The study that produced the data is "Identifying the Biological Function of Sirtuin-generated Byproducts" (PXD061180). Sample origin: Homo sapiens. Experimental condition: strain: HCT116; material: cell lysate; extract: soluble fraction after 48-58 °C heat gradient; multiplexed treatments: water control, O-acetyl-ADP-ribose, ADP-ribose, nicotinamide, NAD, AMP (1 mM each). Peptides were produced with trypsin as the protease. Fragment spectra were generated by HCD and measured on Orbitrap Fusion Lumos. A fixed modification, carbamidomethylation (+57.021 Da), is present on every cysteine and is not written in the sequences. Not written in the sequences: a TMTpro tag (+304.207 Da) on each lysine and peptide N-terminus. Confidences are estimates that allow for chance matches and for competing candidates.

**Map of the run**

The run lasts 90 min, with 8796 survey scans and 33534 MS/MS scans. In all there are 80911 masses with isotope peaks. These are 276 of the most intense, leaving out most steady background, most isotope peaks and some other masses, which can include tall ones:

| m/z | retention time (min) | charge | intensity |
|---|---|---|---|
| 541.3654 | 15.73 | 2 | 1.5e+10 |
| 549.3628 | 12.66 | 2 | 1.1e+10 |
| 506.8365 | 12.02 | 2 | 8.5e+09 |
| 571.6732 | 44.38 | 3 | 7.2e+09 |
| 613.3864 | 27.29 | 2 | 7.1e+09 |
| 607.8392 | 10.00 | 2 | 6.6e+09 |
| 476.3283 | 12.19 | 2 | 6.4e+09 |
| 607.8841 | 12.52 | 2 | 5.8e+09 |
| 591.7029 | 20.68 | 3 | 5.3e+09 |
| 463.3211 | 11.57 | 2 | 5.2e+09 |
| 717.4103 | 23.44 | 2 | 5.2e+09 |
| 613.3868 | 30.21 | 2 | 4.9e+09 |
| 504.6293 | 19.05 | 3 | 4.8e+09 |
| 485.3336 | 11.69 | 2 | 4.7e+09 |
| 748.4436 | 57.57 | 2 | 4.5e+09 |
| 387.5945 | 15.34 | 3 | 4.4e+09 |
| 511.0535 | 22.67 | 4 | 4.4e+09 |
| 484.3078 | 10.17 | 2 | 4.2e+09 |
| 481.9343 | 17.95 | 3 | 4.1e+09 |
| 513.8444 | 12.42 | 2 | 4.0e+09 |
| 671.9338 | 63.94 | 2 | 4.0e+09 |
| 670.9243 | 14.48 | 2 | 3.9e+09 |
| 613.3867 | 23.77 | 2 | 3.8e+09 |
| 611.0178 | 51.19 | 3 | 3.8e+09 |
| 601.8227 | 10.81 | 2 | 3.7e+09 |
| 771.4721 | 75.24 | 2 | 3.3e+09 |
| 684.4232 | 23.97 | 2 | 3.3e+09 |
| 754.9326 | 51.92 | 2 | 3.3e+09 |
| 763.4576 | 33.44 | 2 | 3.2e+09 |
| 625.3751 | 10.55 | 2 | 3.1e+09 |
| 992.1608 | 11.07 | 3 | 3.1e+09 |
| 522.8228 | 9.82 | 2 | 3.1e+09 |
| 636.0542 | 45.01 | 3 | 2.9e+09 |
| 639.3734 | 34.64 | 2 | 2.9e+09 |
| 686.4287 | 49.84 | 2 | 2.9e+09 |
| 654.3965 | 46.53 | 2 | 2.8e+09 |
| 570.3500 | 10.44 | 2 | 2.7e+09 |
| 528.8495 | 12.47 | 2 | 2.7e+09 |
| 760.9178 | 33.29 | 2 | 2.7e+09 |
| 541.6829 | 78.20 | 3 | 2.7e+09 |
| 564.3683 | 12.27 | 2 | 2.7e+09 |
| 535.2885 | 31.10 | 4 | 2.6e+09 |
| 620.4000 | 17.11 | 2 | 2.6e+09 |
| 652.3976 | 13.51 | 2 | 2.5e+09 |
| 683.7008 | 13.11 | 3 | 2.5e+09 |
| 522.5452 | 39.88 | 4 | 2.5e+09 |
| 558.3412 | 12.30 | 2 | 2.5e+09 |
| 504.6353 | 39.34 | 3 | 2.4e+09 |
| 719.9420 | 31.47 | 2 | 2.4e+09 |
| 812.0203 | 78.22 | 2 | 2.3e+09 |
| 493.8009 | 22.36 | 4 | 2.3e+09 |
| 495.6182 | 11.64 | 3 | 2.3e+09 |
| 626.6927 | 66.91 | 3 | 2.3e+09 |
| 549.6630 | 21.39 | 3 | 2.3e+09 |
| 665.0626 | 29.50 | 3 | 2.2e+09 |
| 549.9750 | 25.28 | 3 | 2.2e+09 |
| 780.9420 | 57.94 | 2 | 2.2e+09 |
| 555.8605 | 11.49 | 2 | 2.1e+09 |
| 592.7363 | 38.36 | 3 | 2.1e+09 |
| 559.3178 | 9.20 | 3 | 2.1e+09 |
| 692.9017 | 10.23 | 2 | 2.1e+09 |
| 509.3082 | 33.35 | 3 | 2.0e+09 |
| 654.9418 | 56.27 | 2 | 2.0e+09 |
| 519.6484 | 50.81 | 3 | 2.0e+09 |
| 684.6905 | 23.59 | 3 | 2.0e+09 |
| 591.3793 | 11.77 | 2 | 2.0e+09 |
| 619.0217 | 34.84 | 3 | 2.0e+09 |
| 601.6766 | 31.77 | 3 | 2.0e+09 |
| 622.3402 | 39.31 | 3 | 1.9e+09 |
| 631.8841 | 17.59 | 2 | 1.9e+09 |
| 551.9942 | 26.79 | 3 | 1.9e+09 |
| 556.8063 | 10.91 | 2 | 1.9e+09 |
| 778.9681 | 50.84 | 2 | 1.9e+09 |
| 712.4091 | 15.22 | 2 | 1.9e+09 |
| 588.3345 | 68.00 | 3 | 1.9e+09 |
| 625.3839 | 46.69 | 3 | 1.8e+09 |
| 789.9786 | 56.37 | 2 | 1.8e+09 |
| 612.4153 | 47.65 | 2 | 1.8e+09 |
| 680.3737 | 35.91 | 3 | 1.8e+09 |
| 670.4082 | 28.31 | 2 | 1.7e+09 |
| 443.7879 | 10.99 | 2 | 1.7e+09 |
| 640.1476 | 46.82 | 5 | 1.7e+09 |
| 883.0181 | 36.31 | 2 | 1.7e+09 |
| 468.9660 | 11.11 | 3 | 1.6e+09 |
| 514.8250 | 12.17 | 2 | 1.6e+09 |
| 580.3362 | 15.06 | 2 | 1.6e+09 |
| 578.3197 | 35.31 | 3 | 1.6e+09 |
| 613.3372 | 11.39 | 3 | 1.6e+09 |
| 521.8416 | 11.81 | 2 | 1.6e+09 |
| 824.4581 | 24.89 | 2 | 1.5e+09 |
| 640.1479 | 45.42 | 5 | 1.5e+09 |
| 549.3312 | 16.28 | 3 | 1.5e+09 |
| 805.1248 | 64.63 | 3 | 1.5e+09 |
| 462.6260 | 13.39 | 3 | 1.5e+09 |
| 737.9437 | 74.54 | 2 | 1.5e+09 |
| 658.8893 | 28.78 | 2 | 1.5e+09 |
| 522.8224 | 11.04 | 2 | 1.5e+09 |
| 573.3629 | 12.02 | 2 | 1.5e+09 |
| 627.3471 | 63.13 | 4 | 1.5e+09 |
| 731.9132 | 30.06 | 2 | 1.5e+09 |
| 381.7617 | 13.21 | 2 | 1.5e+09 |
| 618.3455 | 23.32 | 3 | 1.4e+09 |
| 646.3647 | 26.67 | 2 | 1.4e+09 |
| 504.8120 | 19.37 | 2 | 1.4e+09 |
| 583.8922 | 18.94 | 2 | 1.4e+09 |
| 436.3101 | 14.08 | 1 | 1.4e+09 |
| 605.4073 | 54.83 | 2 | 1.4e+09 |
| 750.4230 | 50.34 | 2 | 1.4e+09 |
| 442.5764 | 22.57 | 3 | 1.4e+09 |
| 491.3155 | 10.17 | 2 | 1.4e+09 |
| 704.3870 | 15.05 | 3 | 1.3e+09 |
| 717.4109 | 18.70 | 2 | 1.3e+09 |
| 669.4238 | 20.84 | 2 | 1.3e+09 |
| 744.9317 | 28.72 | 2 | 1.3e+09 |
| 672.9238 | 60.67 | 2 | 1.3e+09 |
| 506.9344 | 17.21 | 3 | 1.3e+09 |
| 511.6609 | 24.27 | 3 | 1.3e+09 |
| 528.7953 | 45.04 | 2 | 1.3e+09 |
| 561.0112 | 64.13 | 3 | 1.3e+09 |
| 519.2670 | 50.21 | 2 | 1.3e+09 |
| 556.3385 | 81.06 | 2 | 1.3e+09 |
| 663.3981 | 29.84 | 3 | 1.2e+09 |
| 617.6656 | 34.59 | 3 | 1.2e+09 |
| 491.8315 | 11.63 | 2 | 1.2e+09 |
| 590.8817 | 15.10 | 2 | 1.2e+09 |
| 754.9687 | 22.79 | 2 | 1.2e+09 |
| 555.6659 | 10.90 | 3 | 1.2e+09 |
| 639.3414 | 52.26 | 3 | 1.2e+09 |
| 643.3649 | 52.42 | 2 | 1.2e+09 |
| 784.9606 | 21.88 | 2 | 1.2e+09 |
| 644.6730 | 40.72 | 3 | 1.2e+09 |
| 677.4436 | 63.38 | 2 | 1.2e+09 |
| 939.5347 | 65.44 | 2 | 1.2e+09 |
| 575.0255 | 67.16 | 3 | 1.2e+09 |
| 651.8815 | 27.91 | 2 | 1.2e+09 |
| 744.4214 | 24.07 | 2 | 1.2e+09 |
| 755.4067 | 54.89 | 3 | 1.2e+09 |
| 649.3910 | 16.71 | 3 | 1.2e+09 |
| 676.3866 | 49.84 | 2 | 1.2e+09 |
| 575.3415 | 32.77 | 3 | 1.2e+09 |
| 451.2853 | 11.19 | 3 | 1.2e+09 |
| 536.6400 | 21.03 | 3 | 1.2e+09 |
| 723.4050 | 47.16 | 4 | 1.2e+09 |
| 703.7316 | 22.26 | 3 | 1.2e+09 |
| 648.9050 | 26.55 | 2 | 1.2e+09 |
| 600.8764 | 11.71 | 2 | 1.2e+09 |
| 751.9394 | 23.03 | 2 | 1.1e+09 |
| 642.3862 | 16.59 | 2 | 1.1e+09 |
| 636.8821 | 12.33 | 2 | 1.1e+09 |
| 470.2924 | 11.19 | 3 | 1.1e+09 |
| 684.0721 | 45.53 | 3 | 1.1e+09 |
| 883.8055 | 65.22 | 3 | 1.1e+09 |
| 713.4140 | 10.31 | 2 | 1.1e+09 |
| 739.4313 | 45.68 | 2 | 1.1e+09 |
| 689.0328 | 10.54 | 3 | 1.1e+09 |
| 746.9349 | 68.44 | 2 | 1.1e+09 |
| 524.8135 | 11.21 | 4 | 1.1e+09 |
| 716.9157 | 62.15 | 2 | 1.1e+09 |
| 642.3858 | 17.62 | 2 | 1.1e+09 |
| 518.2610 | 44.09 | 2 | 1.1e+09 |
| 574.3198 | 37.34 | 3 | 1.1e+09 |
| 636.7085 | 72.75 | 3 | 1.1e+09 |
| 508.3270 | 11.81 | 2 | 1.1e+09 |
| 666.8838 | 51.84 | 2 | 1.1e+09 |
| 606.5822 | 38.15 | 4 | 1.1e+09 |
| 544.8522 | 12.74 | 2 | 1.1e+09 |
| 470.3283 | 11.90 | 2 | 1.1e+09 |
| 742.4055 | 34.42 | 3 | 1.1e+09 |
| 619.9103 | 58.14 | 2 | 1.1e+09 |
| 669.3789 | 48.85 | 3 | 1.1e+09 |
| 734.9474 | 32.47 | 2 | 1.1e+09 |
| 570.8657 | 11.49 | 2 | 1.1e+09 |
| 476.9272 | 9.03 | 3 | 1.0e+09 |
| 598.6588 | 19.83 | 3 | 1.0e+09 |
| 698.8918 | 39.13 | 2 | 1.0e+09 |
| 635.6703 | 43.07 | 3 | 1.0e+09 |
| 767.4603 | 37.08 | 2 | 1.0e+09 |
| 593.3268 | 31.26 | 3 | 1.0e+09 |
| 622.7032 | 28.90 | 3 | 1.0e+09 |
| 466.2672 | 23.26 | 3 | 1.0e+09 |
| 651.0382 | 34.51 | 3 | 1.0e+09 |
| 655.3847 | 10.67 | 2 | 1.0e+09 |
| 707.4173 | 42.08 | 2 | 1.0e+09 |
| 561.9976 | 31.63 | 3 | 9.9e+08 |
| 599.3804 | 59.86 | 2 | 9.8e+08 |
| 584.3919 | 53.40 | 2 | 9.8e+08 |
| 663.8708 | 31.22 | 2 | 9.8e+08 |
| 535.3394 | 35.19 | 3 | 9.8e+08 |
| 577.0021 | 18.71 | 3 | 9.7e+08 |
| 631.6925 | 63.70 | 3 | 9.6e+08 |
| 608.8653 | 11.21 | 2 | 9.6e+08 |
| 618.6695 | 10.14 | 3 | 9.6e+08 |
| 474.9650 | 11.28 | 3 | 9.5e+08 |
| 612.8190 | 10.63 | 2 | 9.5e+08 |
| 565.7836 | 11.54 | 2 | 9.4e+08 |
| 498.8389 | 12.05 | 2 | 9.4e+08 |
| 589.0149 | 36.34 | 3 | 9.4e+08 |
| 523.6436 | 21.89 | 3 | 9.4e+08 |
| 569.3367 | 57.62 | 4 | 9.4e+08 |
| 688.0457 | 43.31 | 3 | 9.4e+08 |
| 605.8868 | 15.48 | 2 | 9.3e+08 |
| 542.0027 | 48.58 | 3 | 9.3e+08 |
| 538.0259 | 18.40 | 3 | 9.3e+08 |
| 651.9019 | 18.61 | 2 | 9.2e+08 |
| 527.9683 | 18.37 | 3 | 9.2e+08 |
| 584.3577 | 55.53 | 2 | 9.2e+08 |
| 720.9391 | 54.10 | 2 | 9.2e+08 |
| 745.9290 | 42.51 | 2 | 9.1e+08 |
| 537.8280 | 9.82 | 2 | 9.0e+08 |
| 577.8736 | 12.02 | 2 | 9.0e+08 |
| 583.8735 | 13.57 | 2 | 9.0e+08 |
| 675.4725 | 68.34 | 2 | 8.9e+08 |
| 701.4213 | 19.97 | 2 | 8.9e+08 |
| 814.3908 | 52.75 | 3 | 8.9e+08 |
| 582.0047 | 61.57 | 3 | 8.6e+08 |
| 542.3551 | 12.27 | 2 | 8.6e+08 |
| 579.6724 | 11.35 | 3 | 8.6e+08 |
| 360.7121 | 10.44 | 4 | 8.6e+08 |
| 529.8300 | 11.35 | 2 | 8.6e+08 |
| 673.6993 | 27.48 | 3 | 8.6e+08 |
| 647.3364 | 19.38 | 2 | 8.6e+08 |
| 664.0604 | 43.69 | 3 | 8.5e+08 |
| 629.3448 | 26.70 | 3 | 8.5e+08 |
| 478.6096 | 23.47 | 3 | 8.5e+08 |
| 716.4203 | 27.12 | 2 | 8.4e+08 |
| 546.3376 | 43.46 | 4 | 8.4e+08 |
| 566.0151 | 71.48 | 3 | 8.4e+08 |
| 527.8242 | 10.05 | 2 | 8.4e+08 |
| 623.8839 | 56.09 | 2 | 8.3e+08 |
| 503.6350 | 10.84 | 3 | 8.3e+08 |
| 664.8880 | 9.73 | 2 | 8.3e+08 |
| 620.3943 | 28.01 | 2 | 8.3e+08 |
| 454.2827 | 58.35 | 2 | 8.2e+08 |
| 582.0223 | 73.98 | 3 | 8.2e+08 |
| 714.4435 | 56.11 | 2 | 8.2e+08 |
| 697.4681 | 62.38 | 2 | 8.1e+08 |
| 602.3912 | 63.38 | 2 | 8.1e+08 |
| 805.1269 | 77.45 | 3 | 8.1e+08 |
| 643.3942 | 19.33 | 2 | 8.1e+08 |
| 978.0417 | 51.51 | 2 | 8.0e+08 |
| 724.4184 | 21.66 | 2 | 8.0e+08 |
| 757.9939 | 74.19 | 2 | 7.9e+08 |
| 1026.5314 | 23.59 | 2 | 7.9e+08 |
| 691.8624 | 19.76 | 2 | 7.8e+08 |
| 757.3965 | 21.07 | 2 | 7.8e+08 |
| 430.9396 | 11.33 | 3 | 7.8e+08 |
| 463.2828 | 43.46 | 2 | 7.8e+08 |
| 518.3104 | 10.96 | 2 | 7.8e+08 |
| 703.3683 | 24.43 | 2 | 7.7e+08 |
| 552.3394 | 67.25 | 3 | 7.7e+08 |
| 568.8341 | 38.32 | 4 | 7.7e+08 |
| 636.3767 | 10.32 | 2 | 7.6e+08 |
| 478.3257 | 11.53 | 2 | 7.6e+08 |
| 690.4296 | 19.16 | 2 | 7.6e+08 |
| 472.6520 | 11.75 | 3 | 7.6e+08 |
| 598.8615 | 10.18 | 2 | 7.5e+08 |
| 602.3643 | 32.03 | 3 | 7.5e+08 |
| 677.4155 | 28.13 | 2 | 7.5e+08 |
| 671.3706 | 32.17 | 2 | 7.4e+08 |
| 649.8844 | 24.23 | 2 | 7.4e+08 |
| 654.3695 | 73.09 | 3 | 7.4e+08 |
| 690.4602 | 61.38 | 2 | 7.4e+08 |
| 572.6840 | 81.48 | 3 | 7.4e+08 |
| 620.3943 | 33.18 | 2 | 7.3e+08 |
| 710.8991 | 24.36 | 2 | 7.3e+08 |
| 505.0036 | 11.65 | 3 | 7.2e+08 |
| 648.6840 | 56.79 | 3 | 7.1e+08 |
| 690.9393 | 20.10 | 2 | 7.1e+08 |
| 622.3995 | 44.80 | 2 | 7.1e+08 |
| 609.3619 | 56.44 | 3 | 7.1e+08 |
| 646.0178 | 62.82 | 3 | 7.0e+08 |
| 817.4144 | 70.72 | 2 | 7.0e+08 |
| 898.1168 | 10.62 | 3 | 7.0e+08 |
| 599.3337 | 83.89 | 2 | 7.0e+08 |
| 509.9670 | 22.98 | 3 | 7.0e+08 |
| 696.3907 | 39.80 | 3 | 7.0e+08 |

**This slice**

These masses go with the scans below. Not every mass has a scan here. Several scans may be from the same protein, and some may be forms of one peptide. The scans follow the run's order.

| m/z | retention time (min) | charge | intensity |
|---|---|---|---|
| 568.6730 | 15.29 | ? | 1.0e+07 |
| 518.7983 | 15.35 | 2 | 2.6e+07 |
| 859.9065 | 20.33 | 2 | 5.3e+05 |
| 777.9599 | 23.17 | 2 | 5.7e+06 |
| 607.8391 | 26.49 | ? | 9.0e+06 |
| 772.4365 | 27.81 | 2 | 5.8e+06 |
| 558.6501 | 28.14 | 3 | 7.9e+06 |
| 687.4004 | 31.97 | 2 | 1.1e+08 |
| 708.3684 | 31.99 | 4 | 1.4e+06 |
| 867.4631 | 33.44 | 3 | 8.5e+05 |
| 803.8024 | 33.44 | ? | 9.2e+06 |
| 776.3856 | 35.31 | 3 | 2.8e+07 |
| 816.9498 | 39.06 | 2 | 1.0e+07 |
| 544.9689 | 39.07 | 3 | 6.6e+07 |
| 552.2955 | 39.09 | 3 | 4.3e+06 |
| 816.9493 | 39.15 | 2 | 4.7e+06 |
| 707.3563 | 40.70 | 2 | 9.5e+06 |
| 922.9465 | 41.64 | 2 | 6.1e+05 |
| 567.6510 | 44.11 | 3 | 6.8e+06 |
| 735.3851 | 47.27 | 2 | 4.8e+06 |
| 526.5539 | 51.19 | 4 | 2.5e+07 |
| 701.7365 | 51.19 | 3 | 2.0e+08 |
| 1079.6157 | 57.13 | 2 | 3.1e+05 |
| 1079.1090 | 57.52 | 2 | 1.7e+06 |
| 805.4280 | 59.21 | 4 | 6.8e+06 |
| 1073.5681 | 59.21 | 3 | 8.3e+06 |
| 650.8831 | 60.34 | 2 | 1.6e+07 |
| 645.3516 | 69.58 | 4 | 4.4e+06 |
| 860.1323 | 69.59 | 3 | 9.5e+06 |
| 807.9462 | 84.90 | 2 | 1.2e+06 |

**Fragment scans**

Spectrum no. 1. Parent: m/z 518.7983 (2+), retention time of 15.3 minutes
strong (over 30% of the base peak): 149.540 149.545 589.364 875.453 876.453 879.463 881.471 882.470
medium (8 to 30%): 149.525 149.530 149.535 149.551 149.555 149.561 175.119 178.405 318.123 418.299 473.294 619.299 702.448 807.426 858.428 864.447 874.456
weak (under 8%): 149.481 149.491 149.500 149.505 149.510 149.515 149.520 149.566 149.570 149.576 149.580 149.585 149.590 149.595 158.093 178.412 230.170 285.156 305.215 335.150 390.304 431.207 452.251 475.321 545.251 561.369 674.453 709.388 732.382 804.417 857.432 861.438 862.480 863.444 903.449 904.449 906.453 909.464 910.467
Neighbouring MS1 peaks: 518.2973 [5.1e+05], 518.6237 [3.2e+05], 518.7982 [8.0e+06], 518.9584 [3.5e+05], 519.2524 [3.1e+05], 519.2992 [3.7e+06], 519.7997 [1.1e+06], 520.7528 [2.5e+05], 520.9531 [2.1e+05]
Peak labels:
175.119  y1+
335.150  y2+
619.299  y6+
418.299  b1+
475.321  b2+
589.364  b4+
702.448  b5+
862.480  b6+
158.093  y1-NH3+
318.123  y2-NH3+
431.207  y3-NH3+
545.251  y5-NH3+
390.304  a1+
561.369  a4+
674.453  a5+
305.215  cleaved tag
Possible identities:
- LGGGLCR [0.95]

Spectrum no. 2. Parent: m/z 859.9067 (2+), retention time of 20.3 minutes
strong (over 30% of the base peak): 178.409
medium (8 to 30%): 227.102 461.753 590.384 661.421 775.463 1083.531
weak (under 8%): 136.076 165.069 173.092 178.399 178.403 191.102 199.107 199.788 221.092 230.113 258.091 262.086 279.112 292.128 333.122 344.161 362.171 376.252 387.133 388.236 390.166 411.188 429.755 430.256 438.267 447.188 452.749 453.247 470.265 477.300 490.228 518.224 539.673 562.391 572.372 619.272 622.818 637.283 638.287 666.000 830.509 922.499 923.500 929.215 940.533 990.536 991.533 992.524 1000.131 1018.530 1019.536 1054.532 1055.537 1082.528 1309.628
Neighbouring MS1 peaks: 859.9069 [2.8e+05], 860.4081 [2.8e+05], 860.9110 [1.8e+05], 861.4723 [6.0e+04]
Peak labels:
191.102  y2+
411.188  y4+
637.283  y6+
376.252  b1+
477.300  b2+
590.384  b3+
661.421  b4+
775.463  b5+
922.499  b6+
1082.528  b7+
173.092  y2-H2O+
230.113  y3-H2O+
619.272  y6-H2O+
572.372  b3-H2O+
1018.530  b7-CH4SO+
562.391  a3+
1054.532  a7+
292.128  YGA internal
333.122  ANM[+15.9949] internal
387.133  CPE internal
390.166  PEY internal
447.188  PEYG internal
518.224  PEYGA internal
136.076  imm Y
923.500  b6+ iso1
Possible identities:
- ATIANM[+15.9949]CPEYGAT [0.99]

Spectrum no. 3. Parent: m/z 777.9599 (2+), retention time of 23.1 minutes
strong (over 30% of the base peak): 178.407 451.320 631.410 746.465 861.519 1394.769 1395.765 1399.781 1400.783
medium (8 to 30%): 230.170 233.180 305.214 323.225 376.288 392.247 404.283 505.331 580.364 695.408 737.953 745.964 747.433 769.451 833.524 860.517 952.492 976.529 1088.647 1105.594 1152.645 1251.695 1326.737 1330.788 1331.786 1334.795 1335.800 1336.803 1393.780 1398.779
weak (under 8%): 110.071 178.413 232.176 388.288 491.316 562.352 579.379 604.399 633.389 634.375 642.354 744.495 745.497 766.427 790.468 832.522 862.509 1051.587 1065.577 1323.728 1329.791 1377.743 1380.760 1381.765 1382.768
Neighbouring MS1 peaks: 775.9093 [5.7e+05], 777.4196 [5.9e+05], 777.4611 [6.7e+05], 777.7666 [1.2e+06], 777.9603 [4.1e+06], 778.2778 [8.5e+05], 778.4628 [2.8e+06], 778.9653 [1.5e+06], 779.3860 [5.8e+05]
Peak labels:
451.320  y1+
695.408  y3+
404.283  b1+
505.331  b2+
633.389  b3+
747.433  b4+
860.517  b5+
631.410  y3-CH4SO+
744.495  y4-CH4SO+
376.288  a1+
832.522  a5+
745.964  prec-CH4SO++
769.451  prec-NH3++
305.214  cleaved tag
Possible identities:
- VTQNLPM[+15.9949]K [0.98]

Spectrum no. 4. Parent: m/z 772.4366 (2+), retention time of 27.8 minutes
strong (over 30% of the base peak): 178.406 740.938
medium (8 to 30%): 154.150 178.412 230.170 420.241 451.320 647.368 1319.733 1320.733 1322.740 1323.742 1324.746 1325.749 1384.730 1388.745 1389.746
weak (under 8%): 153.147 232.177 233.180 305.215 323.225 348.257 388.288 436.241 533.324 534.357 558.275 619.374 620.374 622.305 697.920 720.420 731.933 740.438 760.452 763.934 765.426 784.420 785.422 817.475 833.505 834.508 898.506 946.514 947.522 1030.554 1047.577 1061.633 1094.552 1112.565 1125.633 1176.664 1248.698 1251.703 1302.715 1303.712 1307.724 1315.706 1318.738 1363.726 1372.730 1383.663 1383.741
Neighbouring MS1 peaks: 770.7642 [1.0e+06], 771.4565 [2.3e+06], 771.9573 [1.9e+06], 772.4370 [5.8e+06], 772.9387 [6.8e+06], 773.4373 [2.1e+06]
Peak labels:
451.320  y1+
784.420  y4+
420.241  b1+
533.324  b2+
647.368  b3+
760.452  b4+
817.475  b5+
946.514  b6+
534.357  y2-CH4SO+
720.420  y4-CH4SO+
833.505  y5-CH4SO+
619.374  a3+
740.438  prec-CH4SO++
305.215  cleaved tag
785.422  y4+ iso1
Possible identities:
- DLNLGEM[+15.9949]K [0.90]

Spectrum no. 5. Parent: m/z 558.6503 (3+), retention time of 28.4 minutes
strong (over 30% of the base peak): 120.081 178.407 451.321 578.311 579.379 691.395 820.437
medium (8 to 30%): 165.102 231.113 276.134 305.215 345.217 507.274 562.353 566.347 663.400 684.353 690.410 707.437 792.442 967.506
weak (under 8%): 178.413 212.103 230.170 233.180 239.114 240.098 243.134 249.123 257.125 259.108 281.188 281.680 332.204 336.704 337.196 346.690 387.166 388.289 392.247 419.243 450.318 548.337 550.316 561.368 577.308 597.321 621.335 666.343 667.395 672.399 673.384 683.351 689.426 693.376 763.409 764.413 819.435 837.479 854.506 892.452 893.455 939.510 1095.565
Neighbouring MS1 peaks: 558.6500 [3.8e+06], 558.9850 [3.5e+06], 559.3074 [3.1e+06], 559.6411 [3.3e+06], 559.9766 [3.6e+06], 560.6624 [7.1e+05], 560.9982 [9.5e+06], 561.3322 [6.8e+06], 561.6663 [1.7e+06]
Peak labels:
451.321  y1+
579.379  y2+
707.437  y3+
854.506  y4+
392.247  b1+
507.274  b2+
578.311  b3+
691.395  b4+
820.437  b5+
967.506  b6+
1095.565  b7+
561.368  y2-H2O+
562.353  y2-NH3+
281.680  y2-NH3++
689.426  y3-H2O+
690.410  y3-NH3+
837.479  y4-NH3+
419.243  y4-NH3++
673.384  b4-H2O+
550.316  a3+
663.400  a4+
792.442  a5+
939.510  a6+
243.134  LE internal
257.125  QQ internal
276.134  FQ internal
120.081  imm F
305.215  cleaved tag
Possible identities:
- SDALEFQQK [0.99]

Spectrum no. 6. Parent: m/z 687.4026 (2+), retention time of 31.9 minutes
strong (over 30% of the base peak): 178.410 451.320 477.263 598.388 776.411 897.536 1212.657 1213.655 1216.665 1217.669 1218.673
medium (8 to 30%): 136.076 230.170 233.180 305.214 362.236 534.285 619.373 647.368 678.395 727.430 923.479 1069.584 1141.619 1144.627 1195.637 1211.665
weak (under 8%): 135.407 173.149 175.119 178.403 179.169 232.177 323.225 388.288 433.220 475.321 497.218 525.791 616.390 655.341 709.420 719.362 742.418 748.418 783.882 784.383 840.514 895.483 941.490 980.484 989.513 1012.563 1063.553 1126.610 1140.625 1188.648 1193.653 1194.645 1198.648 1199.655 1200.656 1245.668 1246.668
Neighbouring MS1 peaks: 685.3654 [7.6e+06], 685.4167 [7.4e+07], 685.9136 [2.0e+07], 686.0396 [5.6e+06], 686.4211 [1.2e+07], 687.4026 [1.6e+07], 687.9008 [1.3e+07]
Peak labels:
451.320  y1+
598.388  y2+
727.430  y3+
840.514  y4+
897.536  y5+
1012.563  y6+
362.236  b1+
477.263  b2+
534.285  b3+
647.368  b4+
776.411  b5+
923.479  b6+
709.420  y3-H2O+
619.373  a4+
748.418  a5+
895.483  a6+
678.395  prec-H2O++
305.214  cleaved tag
Possible identities:
- GDGLEFK [0.99]

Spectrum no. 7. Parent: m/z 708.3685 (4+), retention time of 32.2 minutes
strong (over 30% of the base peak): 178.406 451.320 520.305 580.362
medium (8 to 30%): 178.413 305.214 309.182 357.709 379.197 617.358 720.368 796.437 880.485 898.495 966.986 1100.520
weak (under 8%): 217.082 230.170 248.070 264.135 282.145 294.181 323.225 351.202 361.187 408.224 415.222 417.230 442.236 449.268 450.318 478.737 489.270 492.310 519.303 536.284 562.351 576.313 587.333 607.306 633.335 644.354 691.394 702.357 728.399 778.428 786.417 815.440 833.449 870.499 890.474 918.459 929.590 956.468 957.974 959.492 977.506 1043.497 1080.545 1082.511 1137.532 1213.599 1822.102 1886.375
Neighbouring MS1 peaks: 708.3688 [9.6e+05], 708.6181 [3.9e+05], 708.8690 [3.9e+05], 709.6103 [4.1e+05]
Peak labels:
451.320  y1+
580.362  y2+
796.437  y4+
956.468  y5+
478.737  y5++
1043.497  y6+
1100.520  y7+
1213.599  y8+
607.306  y8++
918.459  y16++
966.986  y17++
449.268  b2+
520.305  b3+
617.358  b4+
898.495  b7+
562.351  y2-H2O+
691.394  y3-H2O+
778.428  y4-H2O+
1082.511  y7-H2O+
957.974  y17-H2O++
880.485  b7-H2O+
492.310  a3+
870.499  a7+
217.082  SE internal
248.070  SC internal
264.135  PPS-H2O internal
282.145  PPS internal
294.181  PPV internal
351.202  PPVG internal
379.197  PPPS internal
408.224  PPVGG internal
305.214  cleaved tag
Possible identities:
- SGAPPPSPPVGGPAGSLGSCSEEK [0.99]

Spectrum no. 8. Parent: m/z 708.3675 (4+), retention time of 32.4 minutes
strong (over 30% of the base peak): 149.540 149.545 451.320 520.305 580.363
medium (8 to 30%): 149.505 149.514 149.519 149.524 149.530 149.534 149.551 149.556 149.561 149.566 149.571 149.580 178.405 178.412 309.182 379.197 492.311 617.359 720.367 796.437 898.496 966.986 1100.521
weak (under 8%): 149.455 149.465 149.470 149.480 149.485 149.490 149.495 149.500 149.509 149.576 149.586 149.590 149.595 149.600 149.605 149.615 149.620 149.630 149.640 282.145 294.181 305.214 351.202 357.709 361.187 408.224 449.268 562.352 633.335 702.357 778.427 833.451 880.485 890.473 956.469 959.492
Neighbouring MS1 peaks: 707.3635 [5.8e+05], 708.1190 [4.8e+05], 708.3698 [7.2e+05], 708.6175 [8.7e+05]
Same precursor as scan 7 and at about the same time. The peaks in common include that scan's b4+, b7+, y1+, y2+, y4+, y5+, y7+ and y17++.
Peak labels:
451.320  y1+
580.363  y2+
796.437  y4+
956.469  y5+
1100.521  y7+
966.986  y17++
449.268  b2+
520.305  b3+
617.359  b4+
898.496  b7+
562.352  y2-H2O+
778.427  y4-H2O+
880.485  b7-H2O+
492.311  a3+
282.145  PPS internal
294.181  PPV internal
351.202  PPVG internal
379.197  PPPS internal
408.224  PPVGG internal
305.214  cleaved tag
Possible identities:
- SGAPPPSPPVGGPAGSLGSCSEEK [0.90]

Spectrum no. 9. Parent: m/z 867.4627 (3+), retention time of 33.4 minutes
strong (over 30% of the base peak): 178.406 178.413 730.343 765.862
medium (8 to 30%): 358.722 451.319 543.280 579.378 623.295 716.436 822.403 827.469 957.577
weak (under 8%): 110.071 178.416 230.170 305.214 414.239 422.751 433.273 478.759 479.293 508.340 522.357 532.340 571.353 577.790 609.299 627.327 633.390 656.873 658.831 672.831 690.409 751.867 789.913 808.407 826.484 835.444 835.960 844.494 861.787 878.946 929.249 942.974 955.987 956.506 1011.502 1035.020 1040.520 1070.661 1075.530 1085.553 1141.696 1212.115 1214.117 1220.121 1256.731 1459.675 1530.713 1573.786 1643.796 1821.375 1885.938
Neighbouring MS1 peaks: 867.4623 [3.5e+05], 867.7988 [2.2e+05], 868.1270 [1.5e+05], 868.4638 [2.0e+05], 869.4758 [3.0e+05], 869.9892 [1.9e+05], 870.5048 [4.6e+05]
Peak labels:
451.319  y1+
522.357  y2+
579.378  y3+
716.436  y4+
358.722  y4++
844.494  y5+
422.751  y5++
957.577  y6+
479.293  y6++
1070.661  y7+
1141.696  y8+
571.353  y8++
1256.731  y9+
955.987  y14++
1035.020  y16++
433.273  b2+
532.340  b3+
633.390  b4+
690.409  b5+
827.469  b6+
414.239  b6++
956.506  b7+
478.759  b7++
1085.553  b8+
543.280  b8++
623.295  b9++
672.831  b10++
1459.675  b11+
730.343  b11++
1530.713  b12+
765.862  b12++
1643.796  b13+
822.403  b13++
878.946  b14++
942.974  b15++
1011.502  b16++
1075.530  b18++
861.787  prec-NH3+++
110.071  imm H
305.214  cleaved tag
Possible identities:
- GAVTGHEECVDALLQHGAK [0.99]

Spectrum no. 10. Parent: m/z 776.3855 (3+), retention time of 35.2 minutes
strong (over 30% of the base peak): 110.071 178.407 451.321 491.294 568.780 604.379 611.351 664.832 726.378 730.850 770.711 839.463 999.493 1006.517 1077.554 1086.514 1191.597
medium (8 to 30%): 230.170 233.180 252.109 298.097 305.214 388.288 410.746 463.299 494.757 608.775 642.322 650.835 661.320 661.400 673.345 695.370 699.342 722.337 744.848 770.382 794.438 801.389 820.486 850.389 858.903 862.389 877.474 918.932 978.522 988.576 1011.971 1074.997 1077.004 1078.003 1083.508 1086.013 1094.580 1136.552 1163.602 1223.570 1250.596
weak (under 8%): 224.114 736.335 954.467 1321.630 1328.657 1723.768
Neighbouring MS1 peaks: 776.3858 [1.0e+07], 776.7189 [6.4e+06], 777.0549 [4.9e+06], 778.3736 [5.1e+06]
Peak labels:
451.321  y1+
611.351  y2+
726.378  y3+
839.463  y4+
999.493  y5+
1136.552  y6+
568.780  y6++
1250.596  y7+
1321.630  y8+
661.320  y8++
1723.768  y12+
862.389  y12++
918.932  y13++
491.294  b1+
604.379  b2+
661.400  b3+
877.474  b5+
1006.517  b6+
1077.554  b7+
1191.597  b8+
1328.657  b9+
664.832  b9++
744.848  b10++
801.389  b11++
858.903  b12++
736.335  b10-NH3++
850.389  b12-NH3++
463.299  a1+
978.522  a6+
1163.602  a8+
770.382  prec-H2O+++
770.711  prec-NH3+++
224.114  NH-CO internal
252.109  NH internal
298.097  HC internal
110.071  imm H
305.214  cleaved tag
Possible identities:
- WLGDTEANHCLDCK [0.99]

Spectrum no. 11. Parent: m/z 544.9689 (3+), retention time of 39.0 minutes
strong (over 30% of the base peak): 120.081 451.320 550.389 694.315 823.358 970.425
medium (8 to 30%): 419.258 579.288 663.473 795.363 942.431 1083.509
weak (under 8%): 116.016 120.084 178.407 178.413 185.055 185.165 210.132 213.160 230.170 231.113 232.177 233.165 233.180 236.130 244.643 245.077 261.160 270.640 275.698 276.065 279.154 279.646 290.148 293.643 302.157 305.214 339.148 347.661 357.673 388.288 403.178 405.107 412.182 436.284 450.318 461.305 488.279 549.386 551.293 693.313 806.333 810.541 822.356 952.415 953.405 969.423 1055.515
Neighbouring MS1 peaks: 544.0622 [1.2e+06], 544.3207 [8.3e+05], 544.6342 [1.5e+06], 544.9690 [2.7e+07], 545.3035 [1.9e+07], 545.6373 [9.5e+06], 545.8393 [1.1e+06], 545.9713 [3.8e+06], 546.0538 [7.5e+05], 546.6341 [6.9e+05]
Peak labels:
451.320  y1+
550.389  y2+
275.698  y2++
663.473  y3+
810.541  y4+
419.258  b1+
579.288  b2+
694.315  b3+
823.358  b4+
970.425  b5+
1083.509  b6+
806.333  b4-NH3+
952.415  b5-H2O+
953.405  b5-NH3+
551.293  a2+
795.363  a4+
942.431  a5+
1055.515  a6+
185.165  LV-CO internal
213.160  LV internal
233.165  FL-CO internal
245.077  DE internal
261.160  FL internal
276.065  CD internal
405.107  CDE internal
120.081  imm F
305.214  cleaved tag
Possible identities:
- NCDEFLVK [0.99]

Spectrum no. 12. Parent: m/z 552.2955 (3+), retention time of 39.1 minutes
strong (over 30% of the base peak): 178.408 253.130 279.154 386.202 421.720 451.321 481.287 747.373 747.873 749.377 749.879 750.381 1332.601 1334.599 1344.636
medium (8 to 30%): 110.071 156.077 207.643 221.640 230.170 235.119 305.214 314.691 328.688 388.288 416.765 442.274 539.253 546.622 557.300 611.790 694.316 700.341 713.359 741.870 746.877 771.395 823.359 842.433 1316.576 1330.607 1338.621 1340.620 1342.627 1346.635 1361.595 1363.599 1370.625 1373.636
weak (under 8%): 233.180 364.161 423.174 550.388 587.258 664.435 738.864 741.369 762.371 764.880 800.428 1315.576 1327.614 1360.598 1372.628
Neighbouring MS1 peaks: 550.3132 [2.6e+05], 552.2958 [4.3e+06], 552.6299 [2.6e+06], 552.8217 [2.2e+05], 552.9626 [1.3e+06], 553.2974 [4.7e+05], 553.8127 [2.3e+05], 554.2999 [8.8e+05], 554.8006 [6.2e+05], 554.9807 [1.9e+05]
Peak labels: nothing assigned
Possible identities: unidentified

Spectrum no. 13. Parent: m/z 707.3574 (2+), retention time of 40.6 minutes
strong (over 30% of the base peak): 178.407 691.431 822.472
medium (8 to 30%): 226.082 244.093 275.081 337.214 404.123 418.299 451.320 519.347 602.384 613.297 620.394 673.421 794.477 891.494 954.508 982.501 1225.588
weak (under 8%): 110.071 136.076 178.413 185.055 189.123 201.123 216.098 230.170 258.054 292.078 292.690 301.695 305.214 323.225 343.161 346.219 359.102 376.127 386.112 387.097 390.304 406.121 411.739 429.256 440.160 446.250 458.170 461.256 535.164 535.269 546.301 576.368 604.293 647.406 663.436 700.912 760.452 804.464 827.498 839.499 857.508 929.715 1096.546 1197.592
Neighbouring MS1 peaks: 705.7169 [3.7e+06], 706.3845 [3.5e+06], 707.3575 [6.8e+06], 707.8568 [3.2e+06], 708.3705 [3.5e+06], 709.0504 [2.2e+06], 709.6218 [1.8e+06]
Peak labels:
189.123  y2+
418.299  b1+
519.347  b2+
620.394  b3+
691.431  b4+
822.472  b5+
982.501  b6+
1096.546  b7+
1225.588  b8+
602.384  b3-H2O+
673.421  b4-H2O+
804.464  b5-H2O+
390.304  a1+
663.436  a4+
794.477  a5+
954.508  a6+
1197.592  a8+
216.098  NE-CO internal
226.082  NE-H2O internal
244.093  NE internal
275.081  CN internal
292.078  MC internal
343.161  NEV internal
386.112  CNE-H2O internal
404.123  CNE internal
406.121  MCN internal
535.164  MCNE internal
305.214  cleaved tag
Possible identities:
- LTTAMCNEVA [0.99]

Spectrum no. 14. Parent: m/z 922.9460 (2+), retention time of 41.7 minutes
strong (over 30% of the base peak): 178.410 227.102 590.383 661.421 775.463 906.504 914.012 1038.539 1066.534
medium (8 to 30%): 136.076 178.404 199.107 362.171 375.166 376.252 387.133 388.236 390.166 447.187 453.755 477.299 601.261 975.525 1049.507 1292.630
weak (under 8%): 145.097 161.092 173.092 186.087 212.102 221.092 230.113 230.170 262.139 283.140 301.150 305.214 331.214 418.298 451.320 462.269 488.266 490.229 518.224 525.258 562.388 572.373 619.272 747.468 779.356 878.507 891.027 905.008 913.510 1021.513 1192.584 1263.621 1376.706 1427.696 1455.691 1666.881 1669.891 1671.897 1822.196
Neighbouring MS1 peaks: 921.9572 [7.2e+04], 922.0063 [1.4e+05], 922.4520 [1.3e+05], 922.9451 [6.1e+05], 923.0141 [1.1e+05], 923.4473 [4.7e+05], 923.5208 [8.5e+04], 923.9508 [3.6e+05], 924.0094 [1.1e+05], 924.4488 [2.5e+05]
Relative to scan 2, the neutral mass is about 126.08 Da heavier. Shared peaks include that scan's b1+, b2+, b3+, b4+ and b5+.
Peak labels:
161.092  y2+
262.139  y3+
779.356  y8+
376.252  b1+
477.299  b2+
590.383  b3+
661.421  b4+
775.463  b5+
906.504  b6+
1066.534  b7+
1292.630  b9+
1455.691  b10+
572.373  b3-H2O+
1049.507  b7-NH3+
562.388  a3+
747.468  a5+
878.507  a6+
1038.539  a7+
1427.696  a10+
145.097  AT-CO internal
173.092  AT internal
186.087  AN internal
199.107  PE-CO internal
212.102  GAT-H2O internal
221.092  YG internal
227.102  PE internal
230.113  GAT internal
301.150  GATA internal
387.133  CPE internal
390.166  PEY internal
447.187  PEYG internal
518.224  PEYGA internal
619.272  PEYGAT internal
136.076  imm Y
305.214  cleaved tag
Possible identities:
- ATIANMCPEYGATAA [0.99]

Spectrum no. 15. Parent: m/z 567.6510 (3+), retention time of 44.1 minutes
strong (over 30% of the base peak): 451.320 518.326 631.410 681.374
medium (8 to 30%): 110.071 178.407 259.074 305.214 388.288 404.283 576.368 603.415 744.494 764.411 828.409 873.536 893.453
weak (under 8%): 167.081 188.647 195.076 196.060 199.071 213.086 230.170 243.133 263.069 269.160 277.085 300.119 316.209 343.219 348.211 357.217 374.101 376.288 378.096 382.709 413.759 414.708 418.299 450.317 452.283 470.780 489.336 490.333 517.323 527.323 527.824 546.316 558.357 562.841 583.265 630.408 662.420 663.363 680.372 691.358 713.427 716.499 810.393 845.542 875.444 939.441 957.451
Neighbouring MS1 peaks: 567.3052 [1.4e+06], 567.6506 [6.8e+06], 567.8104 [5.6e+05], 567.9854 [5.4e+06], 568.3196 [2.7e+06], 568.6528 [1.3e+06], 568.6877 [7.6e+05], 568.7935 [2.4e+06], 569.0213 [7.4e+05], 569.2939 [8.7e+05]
Peak labels:
451.320  y1+
681.374  y3+
828.409  y4+
414.708  y4++
957.451  y5+
404.283  b1+
518.326  b2+
631.410  b3+
744.494  b4+
873.536  b5+
663.363  y3-H2O+
764.411  y4-CH4SO+
810.393  y4-H2O+
382.709  y4-CH4SO++
893.453  y5-CH4SO+
939.441  y5-H2O+
376.288  a1+
490.333  a2+
603.415  a3+
716.499  a4+
845.542  a5+
546.316  prec-CH4SO+++
243.133  LE internal
259.074  EM[+15.9949]-H2O internal
263.069  M[+15.9949]D internal
277.085  EM[+15.9949] internal
378.096  M[+15.9949]DD internal
305.214  cleaved tag
Possible identities:
- VNLLEM[+15.9949]DDK [0.99]

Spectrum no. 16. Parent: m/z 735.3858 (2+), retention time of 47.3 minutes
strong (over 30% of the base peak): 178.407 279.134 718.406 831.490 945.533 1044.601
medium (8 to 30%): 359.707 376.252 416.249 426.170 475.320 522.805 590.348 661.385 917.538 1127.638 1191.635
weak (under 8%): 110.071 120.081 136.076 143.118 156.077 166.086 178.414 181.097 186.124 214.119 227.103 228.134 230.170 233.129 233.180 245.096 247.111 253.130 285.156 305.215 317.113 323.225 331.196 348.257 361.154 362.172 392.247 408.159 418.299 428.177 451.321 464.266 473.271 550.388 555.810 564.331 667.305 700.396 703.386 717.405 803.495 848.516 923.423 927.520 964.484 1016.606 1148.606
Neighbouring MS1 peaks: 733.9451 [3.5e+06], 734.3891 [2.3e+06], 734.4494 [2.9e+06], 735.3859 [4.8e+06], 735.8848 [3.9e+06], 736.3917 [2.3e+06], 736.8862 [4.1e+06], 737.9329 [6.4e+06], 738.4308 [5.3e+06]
Peak labels:
279.134  y2+
426.170  y3+
376.252  b1+
475.320  b2+
590.348  b3+
661.385  b4+
718.406  b5+
831.490  b6+
945.533  b7+
1044.601  b8+
1191.635  b9+
362.172  y3-CH4SO+
408.159  y3-H2O+
700.396  b5-H2O+
927.520  b7-H2O+
1127.638  b9-CH4SO+
348.257  a1+
803.495  a6+
917.538  a7+
1016.606  a8+
703.386  prec-CH4SO++
186.124  NV-CO internal
214.119  NV internal
228.134  LN internal
245.096  M[+15.9949]P internal
247.111  VM[+15.9949] internal
285.156  GLN internal
361.154  NVM[+15.9949] internal
136.076  imm Y
305.215  cleaved tag
Possible identities:
- AVDAGLNVM[+15.9949]PY [0.99]

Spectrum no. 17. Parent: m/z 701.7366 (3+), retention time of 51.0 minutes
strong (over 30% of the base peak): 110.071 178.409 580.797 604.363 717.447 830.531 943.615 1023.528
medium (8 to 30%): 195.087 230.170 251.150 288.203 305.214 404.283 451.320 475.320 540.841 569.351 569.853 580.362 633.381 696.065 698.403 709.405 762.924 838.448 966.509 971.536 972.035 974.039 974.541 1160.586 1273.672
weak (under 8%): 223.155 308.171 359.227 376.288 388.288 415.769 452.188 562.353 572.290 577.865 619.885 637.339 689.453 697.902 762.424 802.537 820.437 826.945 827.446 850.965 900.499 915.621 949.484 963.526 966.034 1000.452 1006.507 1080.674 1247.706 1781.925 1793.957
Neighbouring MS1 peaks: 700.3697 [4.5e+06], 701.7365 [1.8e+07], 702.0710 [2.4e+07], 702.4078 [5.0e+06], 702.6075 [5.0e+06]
Peak labels:
451.320  y1+
580.362  y2+
709.405  y3+
838.448  y4+
966.509  y5+
1023.528  y6+
1160.586  y7+
580.797  y7++
1273.672  y8+
637.339  y8++
404.283  b1+
475.320  b2+
604.363  b3+
717.447  b4+
830.531  b5+
943.615  b6+
1080.674  b7+
540.841  b7++
569.351  b8++
633.381  b9++
697.902  b10++
762.424  b11++
826.945  b12++
562.353  y2-H2O+
820.437  y4-H2O+
949.484  y5-NH3+
1006.507  y6-NH3+
572.290  y7-NH3++
376.288  a1+
689.453  a4+
802.537  a5+
915.621  a6+
696.065  prec-NH3+++
195.087  HG internal
223.155  LH-CO internal
251.150  LH internal
308.171  LHG internal
452.188  HGQE internal
110.071  imm H
305.214  cleaved tag
569.853  b8++ iso1
698.403  b10++ iso1
762.924  b11++ iso1
827.446  b12++ iso1
Possible identities:
- VAELILHGQEEEK [0.99]

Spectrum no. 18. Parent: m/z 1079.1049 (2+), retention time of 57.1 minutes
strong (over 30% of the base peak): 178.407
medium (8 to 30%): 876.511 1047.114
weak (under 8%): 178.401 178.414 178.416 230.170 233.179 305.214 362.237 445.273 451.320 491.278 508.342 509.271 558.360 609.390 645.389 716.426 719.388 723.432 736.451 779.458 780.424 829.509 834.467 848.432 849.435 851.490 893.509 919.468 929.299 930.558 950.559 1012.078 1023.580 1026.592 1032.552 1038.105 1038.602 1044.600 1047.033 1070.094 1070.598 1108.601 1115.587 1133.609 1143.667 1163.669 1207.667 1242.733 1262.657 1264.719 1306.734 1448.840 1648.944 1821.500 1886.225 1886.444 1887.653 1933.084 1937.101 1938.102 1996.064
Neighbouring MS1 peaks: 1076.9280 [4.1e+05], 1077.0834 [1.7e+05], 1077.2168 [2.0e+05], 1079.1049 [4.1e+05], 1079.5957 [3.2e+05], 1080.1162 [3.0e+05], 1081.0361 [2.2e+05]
Peak labels:
451.320  y1+
508.342  y2+
609.390  y3+
723.432  y4+
851.490  y5+
950.559  y6+
1163.669  y8+
1264.719  y9+
1448.840  y11+
1648.944  y13+
362.237  b1+
509.271  b2+
780.424  b5+
893.509  b6+
1108.601  b8+
1207.667  b9+
1306.734  b10+
834.467  y5-NH3+
445.273  b2-CH4SO+
558.360  b3-CH4SO+
645.389  b4-CH4SO+
716.426  b5-CH4SO+
829.509  b6-CH4SO+
930.558  b7-CH4SO+
1044.600  b8-CH4SO+
1143.667  b9-CH4SO+
1242.733  b10-CH4SO+
1047.114  prec-CH4SO++
1070.598  prec-NH3++
305.214  cleaved tag
Possible identities:
- GM[+15.9949]LSAITNVVQNTGK [0.90]

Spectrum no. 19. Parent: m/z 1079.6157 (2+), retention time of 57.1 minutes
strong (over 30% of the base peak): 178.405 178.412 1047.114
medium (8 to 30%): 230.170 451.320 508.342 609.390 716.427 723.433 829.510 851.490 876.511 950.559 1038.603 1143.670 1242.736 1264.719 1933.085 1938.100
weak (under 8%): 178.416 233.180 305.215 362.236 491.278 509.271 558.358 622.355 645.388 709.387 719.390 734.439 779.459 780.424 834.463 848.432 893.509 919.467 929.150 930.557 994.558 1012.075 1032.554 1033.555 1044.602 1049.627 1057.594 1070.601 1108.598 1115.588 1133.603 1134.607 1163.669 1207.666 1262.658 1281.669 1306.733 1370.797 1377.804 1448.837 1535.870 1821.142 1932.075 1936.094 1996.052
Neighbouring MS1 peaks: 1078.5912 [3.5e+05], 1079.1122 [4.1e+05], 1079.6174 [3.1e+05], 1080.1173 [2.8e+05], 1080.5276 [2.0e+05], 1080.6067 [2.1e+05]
Peak labels:
451.320  y1+
508.342  y2+
609.390  y3+
723.433  y4+
851.490  y5+
950.559  y6+
1049.627  y7+
1163.669  y8+
1264.719  y9+
1377.804  y10+
1448.837  y11+
1535.870  y12+
362.236  b1+
509.271  b2+
622.355  b3+
709.387  b4+
780.424  b5+
893.509  b6+
994.558  b7+
1108.598  b8+
1207.666  b9+
1306.733  b10+
834.463  y5-NH3+
558.358  b3-CH4SO+
645.388  b4-CH4SO+
716.427  b5-CH4SO+
829.510  b6-CH4SO+
930.557  b7-CH4SO+
1044.602  b8-CH4SO+
1143.670  b9-CH4SO+
1242.736  b10-CH4SO+
1370.797  b11-CH4SO+
1047.114  prec-CH4SO++
1070.601  prec-NH3++
305.215  cleaved tag
Possible identities:
- GM[+15.9949]LSAITNVVQNTGK via the M+1 peak [0.99]

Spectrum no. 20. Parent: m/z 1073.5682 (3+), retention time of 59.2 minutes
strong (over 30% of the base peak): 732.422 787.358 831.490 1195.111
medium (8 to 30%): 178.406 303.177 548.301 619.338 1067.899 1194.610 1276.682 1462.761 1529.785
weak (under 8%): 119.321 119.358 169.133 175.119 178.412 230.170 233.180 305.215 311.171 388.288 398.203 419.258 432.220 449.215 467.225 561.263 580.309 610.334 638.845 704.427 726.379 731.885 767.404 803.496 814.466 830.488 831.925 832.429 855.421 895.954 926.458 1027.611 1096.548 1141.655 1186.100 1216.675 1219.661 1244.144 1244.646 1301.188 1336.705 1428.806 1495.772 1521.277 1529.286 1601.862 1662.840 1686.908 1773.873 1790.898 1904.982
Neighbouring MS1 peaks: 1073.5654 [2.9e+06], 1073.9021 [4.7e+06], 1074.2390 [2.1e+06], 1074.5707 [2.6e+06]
Peak labels:
175.119  y1+
303.177  y2+
432.220  y3+
561.263  y4+
787.358  y6+
1219.661  y7+
610.334  y7++
1276.682  y8+
638.845  y8++
1462.761  y9+
731.885  y9++
767.404  y10++
1662.840  y11+
831.925  y11++
1790.898  y12+
895.954  y12++
1096.548  y16++
1194.610  y18++
1244.144  y19++
419.258  b1+
548.301  b2+
619.338  b3+
732.422  b4+
831.490  b5+
1027.611  b7+
1141.655  b8+
1428.806  b11+
1216.675  b17++
1773.873  y12-NH3+
1186.100  y18-NH3++
814.466  b5-NH3+
704.427  a4+
803.496  a5+
1067.899  prec-NH3+++
311.171  PVN internal
398.203  PVNS internal
305.215  cleaved tag
832.429  y11++ iso1
1195.111  y18++ iso1
1244.646  y19++ iso1
Possible identities:
- NEALVPVNSSLQEAWGKPEEEQR [0.99]

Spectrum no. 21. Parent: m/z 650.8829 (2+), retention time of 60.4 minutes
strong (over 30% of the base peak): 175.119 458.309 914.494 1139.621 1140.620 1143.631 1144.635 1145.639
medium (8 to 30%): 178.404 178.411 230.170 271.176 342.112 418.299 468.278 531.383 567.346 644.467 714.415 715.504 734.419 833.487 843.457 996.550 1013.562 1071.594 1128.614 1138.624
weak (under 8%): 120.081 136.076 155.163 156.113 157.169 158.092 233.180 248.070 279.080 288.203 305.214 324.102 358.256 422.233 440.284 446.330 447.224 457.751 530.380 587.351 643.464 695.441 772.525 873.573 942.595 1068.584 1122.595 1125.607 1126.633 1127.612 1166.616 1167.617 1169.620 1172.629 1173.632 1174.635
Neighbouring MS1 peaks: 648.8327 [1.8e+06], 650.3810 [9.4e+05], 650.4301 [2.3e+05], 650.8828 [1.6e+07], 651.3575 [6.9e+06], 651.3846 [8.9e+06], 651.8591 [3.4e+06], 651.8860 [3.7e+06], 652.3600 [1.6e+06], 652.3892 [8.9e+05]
Peak labels:
175.119  y1+
288.203  y2+
458.309  y4+
587.351  y5+
734.419  y6+
833.487  y7+
468.278  b1+
567.346  b2+
714.415  b3+
843.457  b4+
914.494  b5+
1013.562  b6+
158.092  y1-NH3+
271.176  y2-NH3+
440.284  a1+
447.224  VFEA internal
120.081  imm F
136.076  imm Y
305.214  cleaved tag
Possible identities:
- YVFEAVIR [0.99]

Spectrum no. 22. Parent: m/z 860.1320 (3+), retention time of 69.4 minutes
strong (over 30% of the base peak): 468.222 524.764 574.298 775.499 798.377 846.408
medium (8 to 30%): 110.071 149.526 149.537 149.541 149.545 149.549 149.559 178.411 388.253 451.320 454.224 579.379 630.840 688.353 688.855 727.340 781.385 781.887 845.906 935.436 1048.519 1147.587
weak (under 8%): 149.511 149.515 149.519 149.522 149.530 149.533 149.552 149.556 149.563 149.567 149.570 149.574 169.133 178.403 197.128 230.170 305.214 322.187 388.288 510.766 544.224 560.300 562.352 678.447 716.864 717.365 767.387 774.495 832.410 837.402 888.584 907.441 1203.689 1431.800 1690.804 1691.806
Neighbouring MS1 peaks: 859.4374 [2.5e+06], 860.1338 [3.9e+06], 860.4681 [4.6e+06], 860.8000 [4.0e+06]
Peak labels:
451.320  y1+
579.379  y2+
678.447  y3+
775.499  y4+
388.253  y4++
888.584  y5+
1203.689  y8+
1431.800  y10+
727.340  b3+
798.377  b4+
935.436  b5+
468.222  b5++
1048.519  b6+
524.764  b6++
1147.587  b7+
574.298  b7++
630.840  b8++
688.353  b9++
716.864  b10++
781.385  b11++
1690.804  b12+
845.906  b12++
562.352  y2-NH3+
907.441  a5+
169.133  PV-CO internal
197.128  PV internal
322.187  AHL internal
110.071  imm H
305.214  cleaved tag
688.855  b9++ iso1
717.365  b10++ iso1
781.887  b11++ iso1
846.408  b12++ iso1
1691.806  b12+ iso1
Possible identities:
- FCDAHLVLDGEEIPVQK [0.99]

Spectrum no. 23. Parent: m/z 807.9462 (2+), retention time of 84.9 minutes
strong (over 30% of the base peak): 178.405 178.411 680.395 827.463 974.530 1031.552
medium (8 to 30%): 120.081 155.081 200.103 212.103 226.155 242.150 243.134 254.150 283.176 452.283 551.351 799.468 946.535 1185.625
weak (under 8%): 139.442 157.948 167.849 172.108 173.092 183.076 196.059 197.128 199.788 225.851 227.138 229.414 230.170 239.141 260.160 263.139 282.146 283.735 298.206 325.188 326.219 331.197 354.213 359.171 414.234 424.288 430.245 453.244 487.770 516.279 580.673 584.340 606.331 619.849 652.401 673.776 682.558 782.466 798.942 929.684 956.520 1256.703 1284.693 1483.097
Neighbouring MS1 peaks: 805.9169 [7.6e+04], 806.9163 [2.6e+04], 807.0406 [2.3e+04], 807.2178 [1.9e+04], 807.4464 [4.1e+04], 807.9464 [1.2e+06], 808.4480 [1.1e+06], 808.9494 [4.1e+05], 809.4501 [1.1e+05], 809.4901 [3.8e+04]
Peak labels:
260.160  y2+
331.197  y3+
584.340  y6+
452.283  b1+
551.351  b2+
680.395  b3+
827.463  b4+
974.530  b5+
1031.552  b6+
1185.625  b8+
1284.693  b9+
242.150  y2-H2O+
243.134  y2-NH3+
956.520  b5-H2O+
424.288  a1+
652.401  a3+
799.468  a4+
946.535  a5+
1256.703  a9+
798.942  prec-H2O++
155.081  GP internal
172.108  AQ-CO internal
200.103  AQ internal
212.103  GPG internal
254.150  PGV internal
325.188  PGVA internal
359.171  FGPG internal
453.244  PGVAQ internal
120.081  imm F
Possible identities:
- FVEFFGPGVAQL [0.99]

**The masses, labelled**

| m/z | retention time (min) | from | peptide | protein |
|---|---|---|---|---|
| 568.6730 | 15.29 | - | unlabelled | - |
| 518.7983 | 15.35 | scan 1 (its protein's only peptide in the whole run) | LGGGLCR | KCTD5 (rests on one peptide) |
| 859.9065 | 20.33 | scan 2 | ATIANM[+15.9949]CPEYGAT | ACO1 |
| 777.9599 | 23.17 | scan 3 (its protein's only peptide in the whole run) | VTQNLPM[+15.9949]K | HNRNPUL2 (rests on one peptide) |
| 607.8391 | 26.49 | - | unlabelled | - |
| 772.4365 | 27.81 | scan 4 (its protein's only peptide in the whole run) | DLNLGEM[+15.9949]K | PDCD4 (rests on one peptide) |
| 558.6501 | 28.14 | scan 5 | SDALEFQQK | FYCO1 |
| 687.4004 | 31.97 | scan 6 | GDGLEFK | CHEK1 |
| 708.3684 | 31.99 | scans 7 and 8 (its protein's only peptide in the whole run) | SGAPPPSPPVGGPAGSLGSCSEEK | ATG2A (rests on one peptide) |
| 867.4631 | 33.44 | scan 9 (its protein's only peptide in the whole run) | GAVTGHEECVDALLQHGAK | ANKRD28 (rests on one peptide) |
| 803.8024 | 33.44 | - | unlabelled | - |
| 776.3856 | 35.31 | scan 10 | WLGDTEANHCLDCK | FYCO1 |
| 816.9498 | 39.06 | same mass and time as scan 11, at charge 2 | NCDEFLVK | ACO1 |
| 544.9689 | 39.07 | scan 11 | NCDEFLVK | ACO1 |
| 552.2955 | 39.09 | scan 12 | unlabelled | - |
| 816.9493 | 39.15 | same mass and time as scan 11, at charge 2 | NCDEFLVK | ACO1 |
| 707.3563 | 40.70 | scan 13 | LTTAMCNEVA | FAM114A1 |
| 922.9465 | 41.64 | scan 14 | ATIANMCPEYGATAA | ACO1 |
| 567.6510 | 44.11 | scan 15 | VNLLEM[+15.9949]DDK | CHEK1 |
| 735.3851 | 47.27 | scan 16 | AVDAGLNVM[+15.9949]PY | ACO1 |
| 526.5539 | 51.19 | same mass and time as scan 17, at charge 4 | VAELILHGQEEEK | FAM114A1 |
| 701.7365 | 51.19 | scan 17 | VAELILHGQEEEK | FAM114A1 |
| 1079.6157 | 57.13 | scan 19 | GM[+15.9949]LSAITNVVQNTGK via the M+1 peak | FAM114A1 |
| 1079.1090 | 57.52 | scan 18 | GM[+15.9949]LSAITNVVQNTGK | FAM114A1 |
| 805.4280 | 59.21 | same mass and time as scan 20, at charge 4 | NEALVPVNSSLQEAWGKPEEEQR | FYCO1 |
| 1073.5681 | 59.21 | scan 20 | NEALVPVNSSLQEAWGKPEEEQR | FYCO1 |
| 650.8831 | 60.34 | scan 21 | YVFEAVIR | GAN |
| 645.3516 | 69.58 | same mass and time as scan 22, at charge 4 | FCDAHLVLDGEEIPVQK | GAN |
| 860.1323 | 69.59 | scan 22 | FCDAHLVLDGEEIPVQK | GAN |
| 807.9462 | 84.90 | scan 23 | FVEFFGPGVAQL | ACO1 |

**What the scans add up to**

- Scans 2, 11, 14, 16 and 23: 5 peptides of Cytoplasmic aconitate hydratase (ACO1, P21399). These scans cover residues 49-56, 277-288, 294-308 and 456-466 of its 889 residues.
- Scans 5, 10 and 20: 3 peptides of FYVE and coiled-coil domain-containing protein 1 (FYCO1, Q9BQS8). These scans cover residues 571-593, 1155-1163 and 1170-1183 of its 1478 residues.
- Scans 6 and 15: 2 peptides of Serine/threonine-protein kinase Chk1 (CHEK1, O14757). These scans cover residues 428-436 and 446-452 of its 476 residues.
- Scans 13, 17, 18 and 19: 3 peptides of Protein NOXP20 (FAM114A1, Q8IWE2). These scans cover residues 207-221, 465-477 and 489-498 of its 563 residues.
- Scans 21 and 22: 2 peptides of Gigaxonin (GAN, Q9H2C0). These scans cover residues 29-45 and 194-201 of its 597 residues.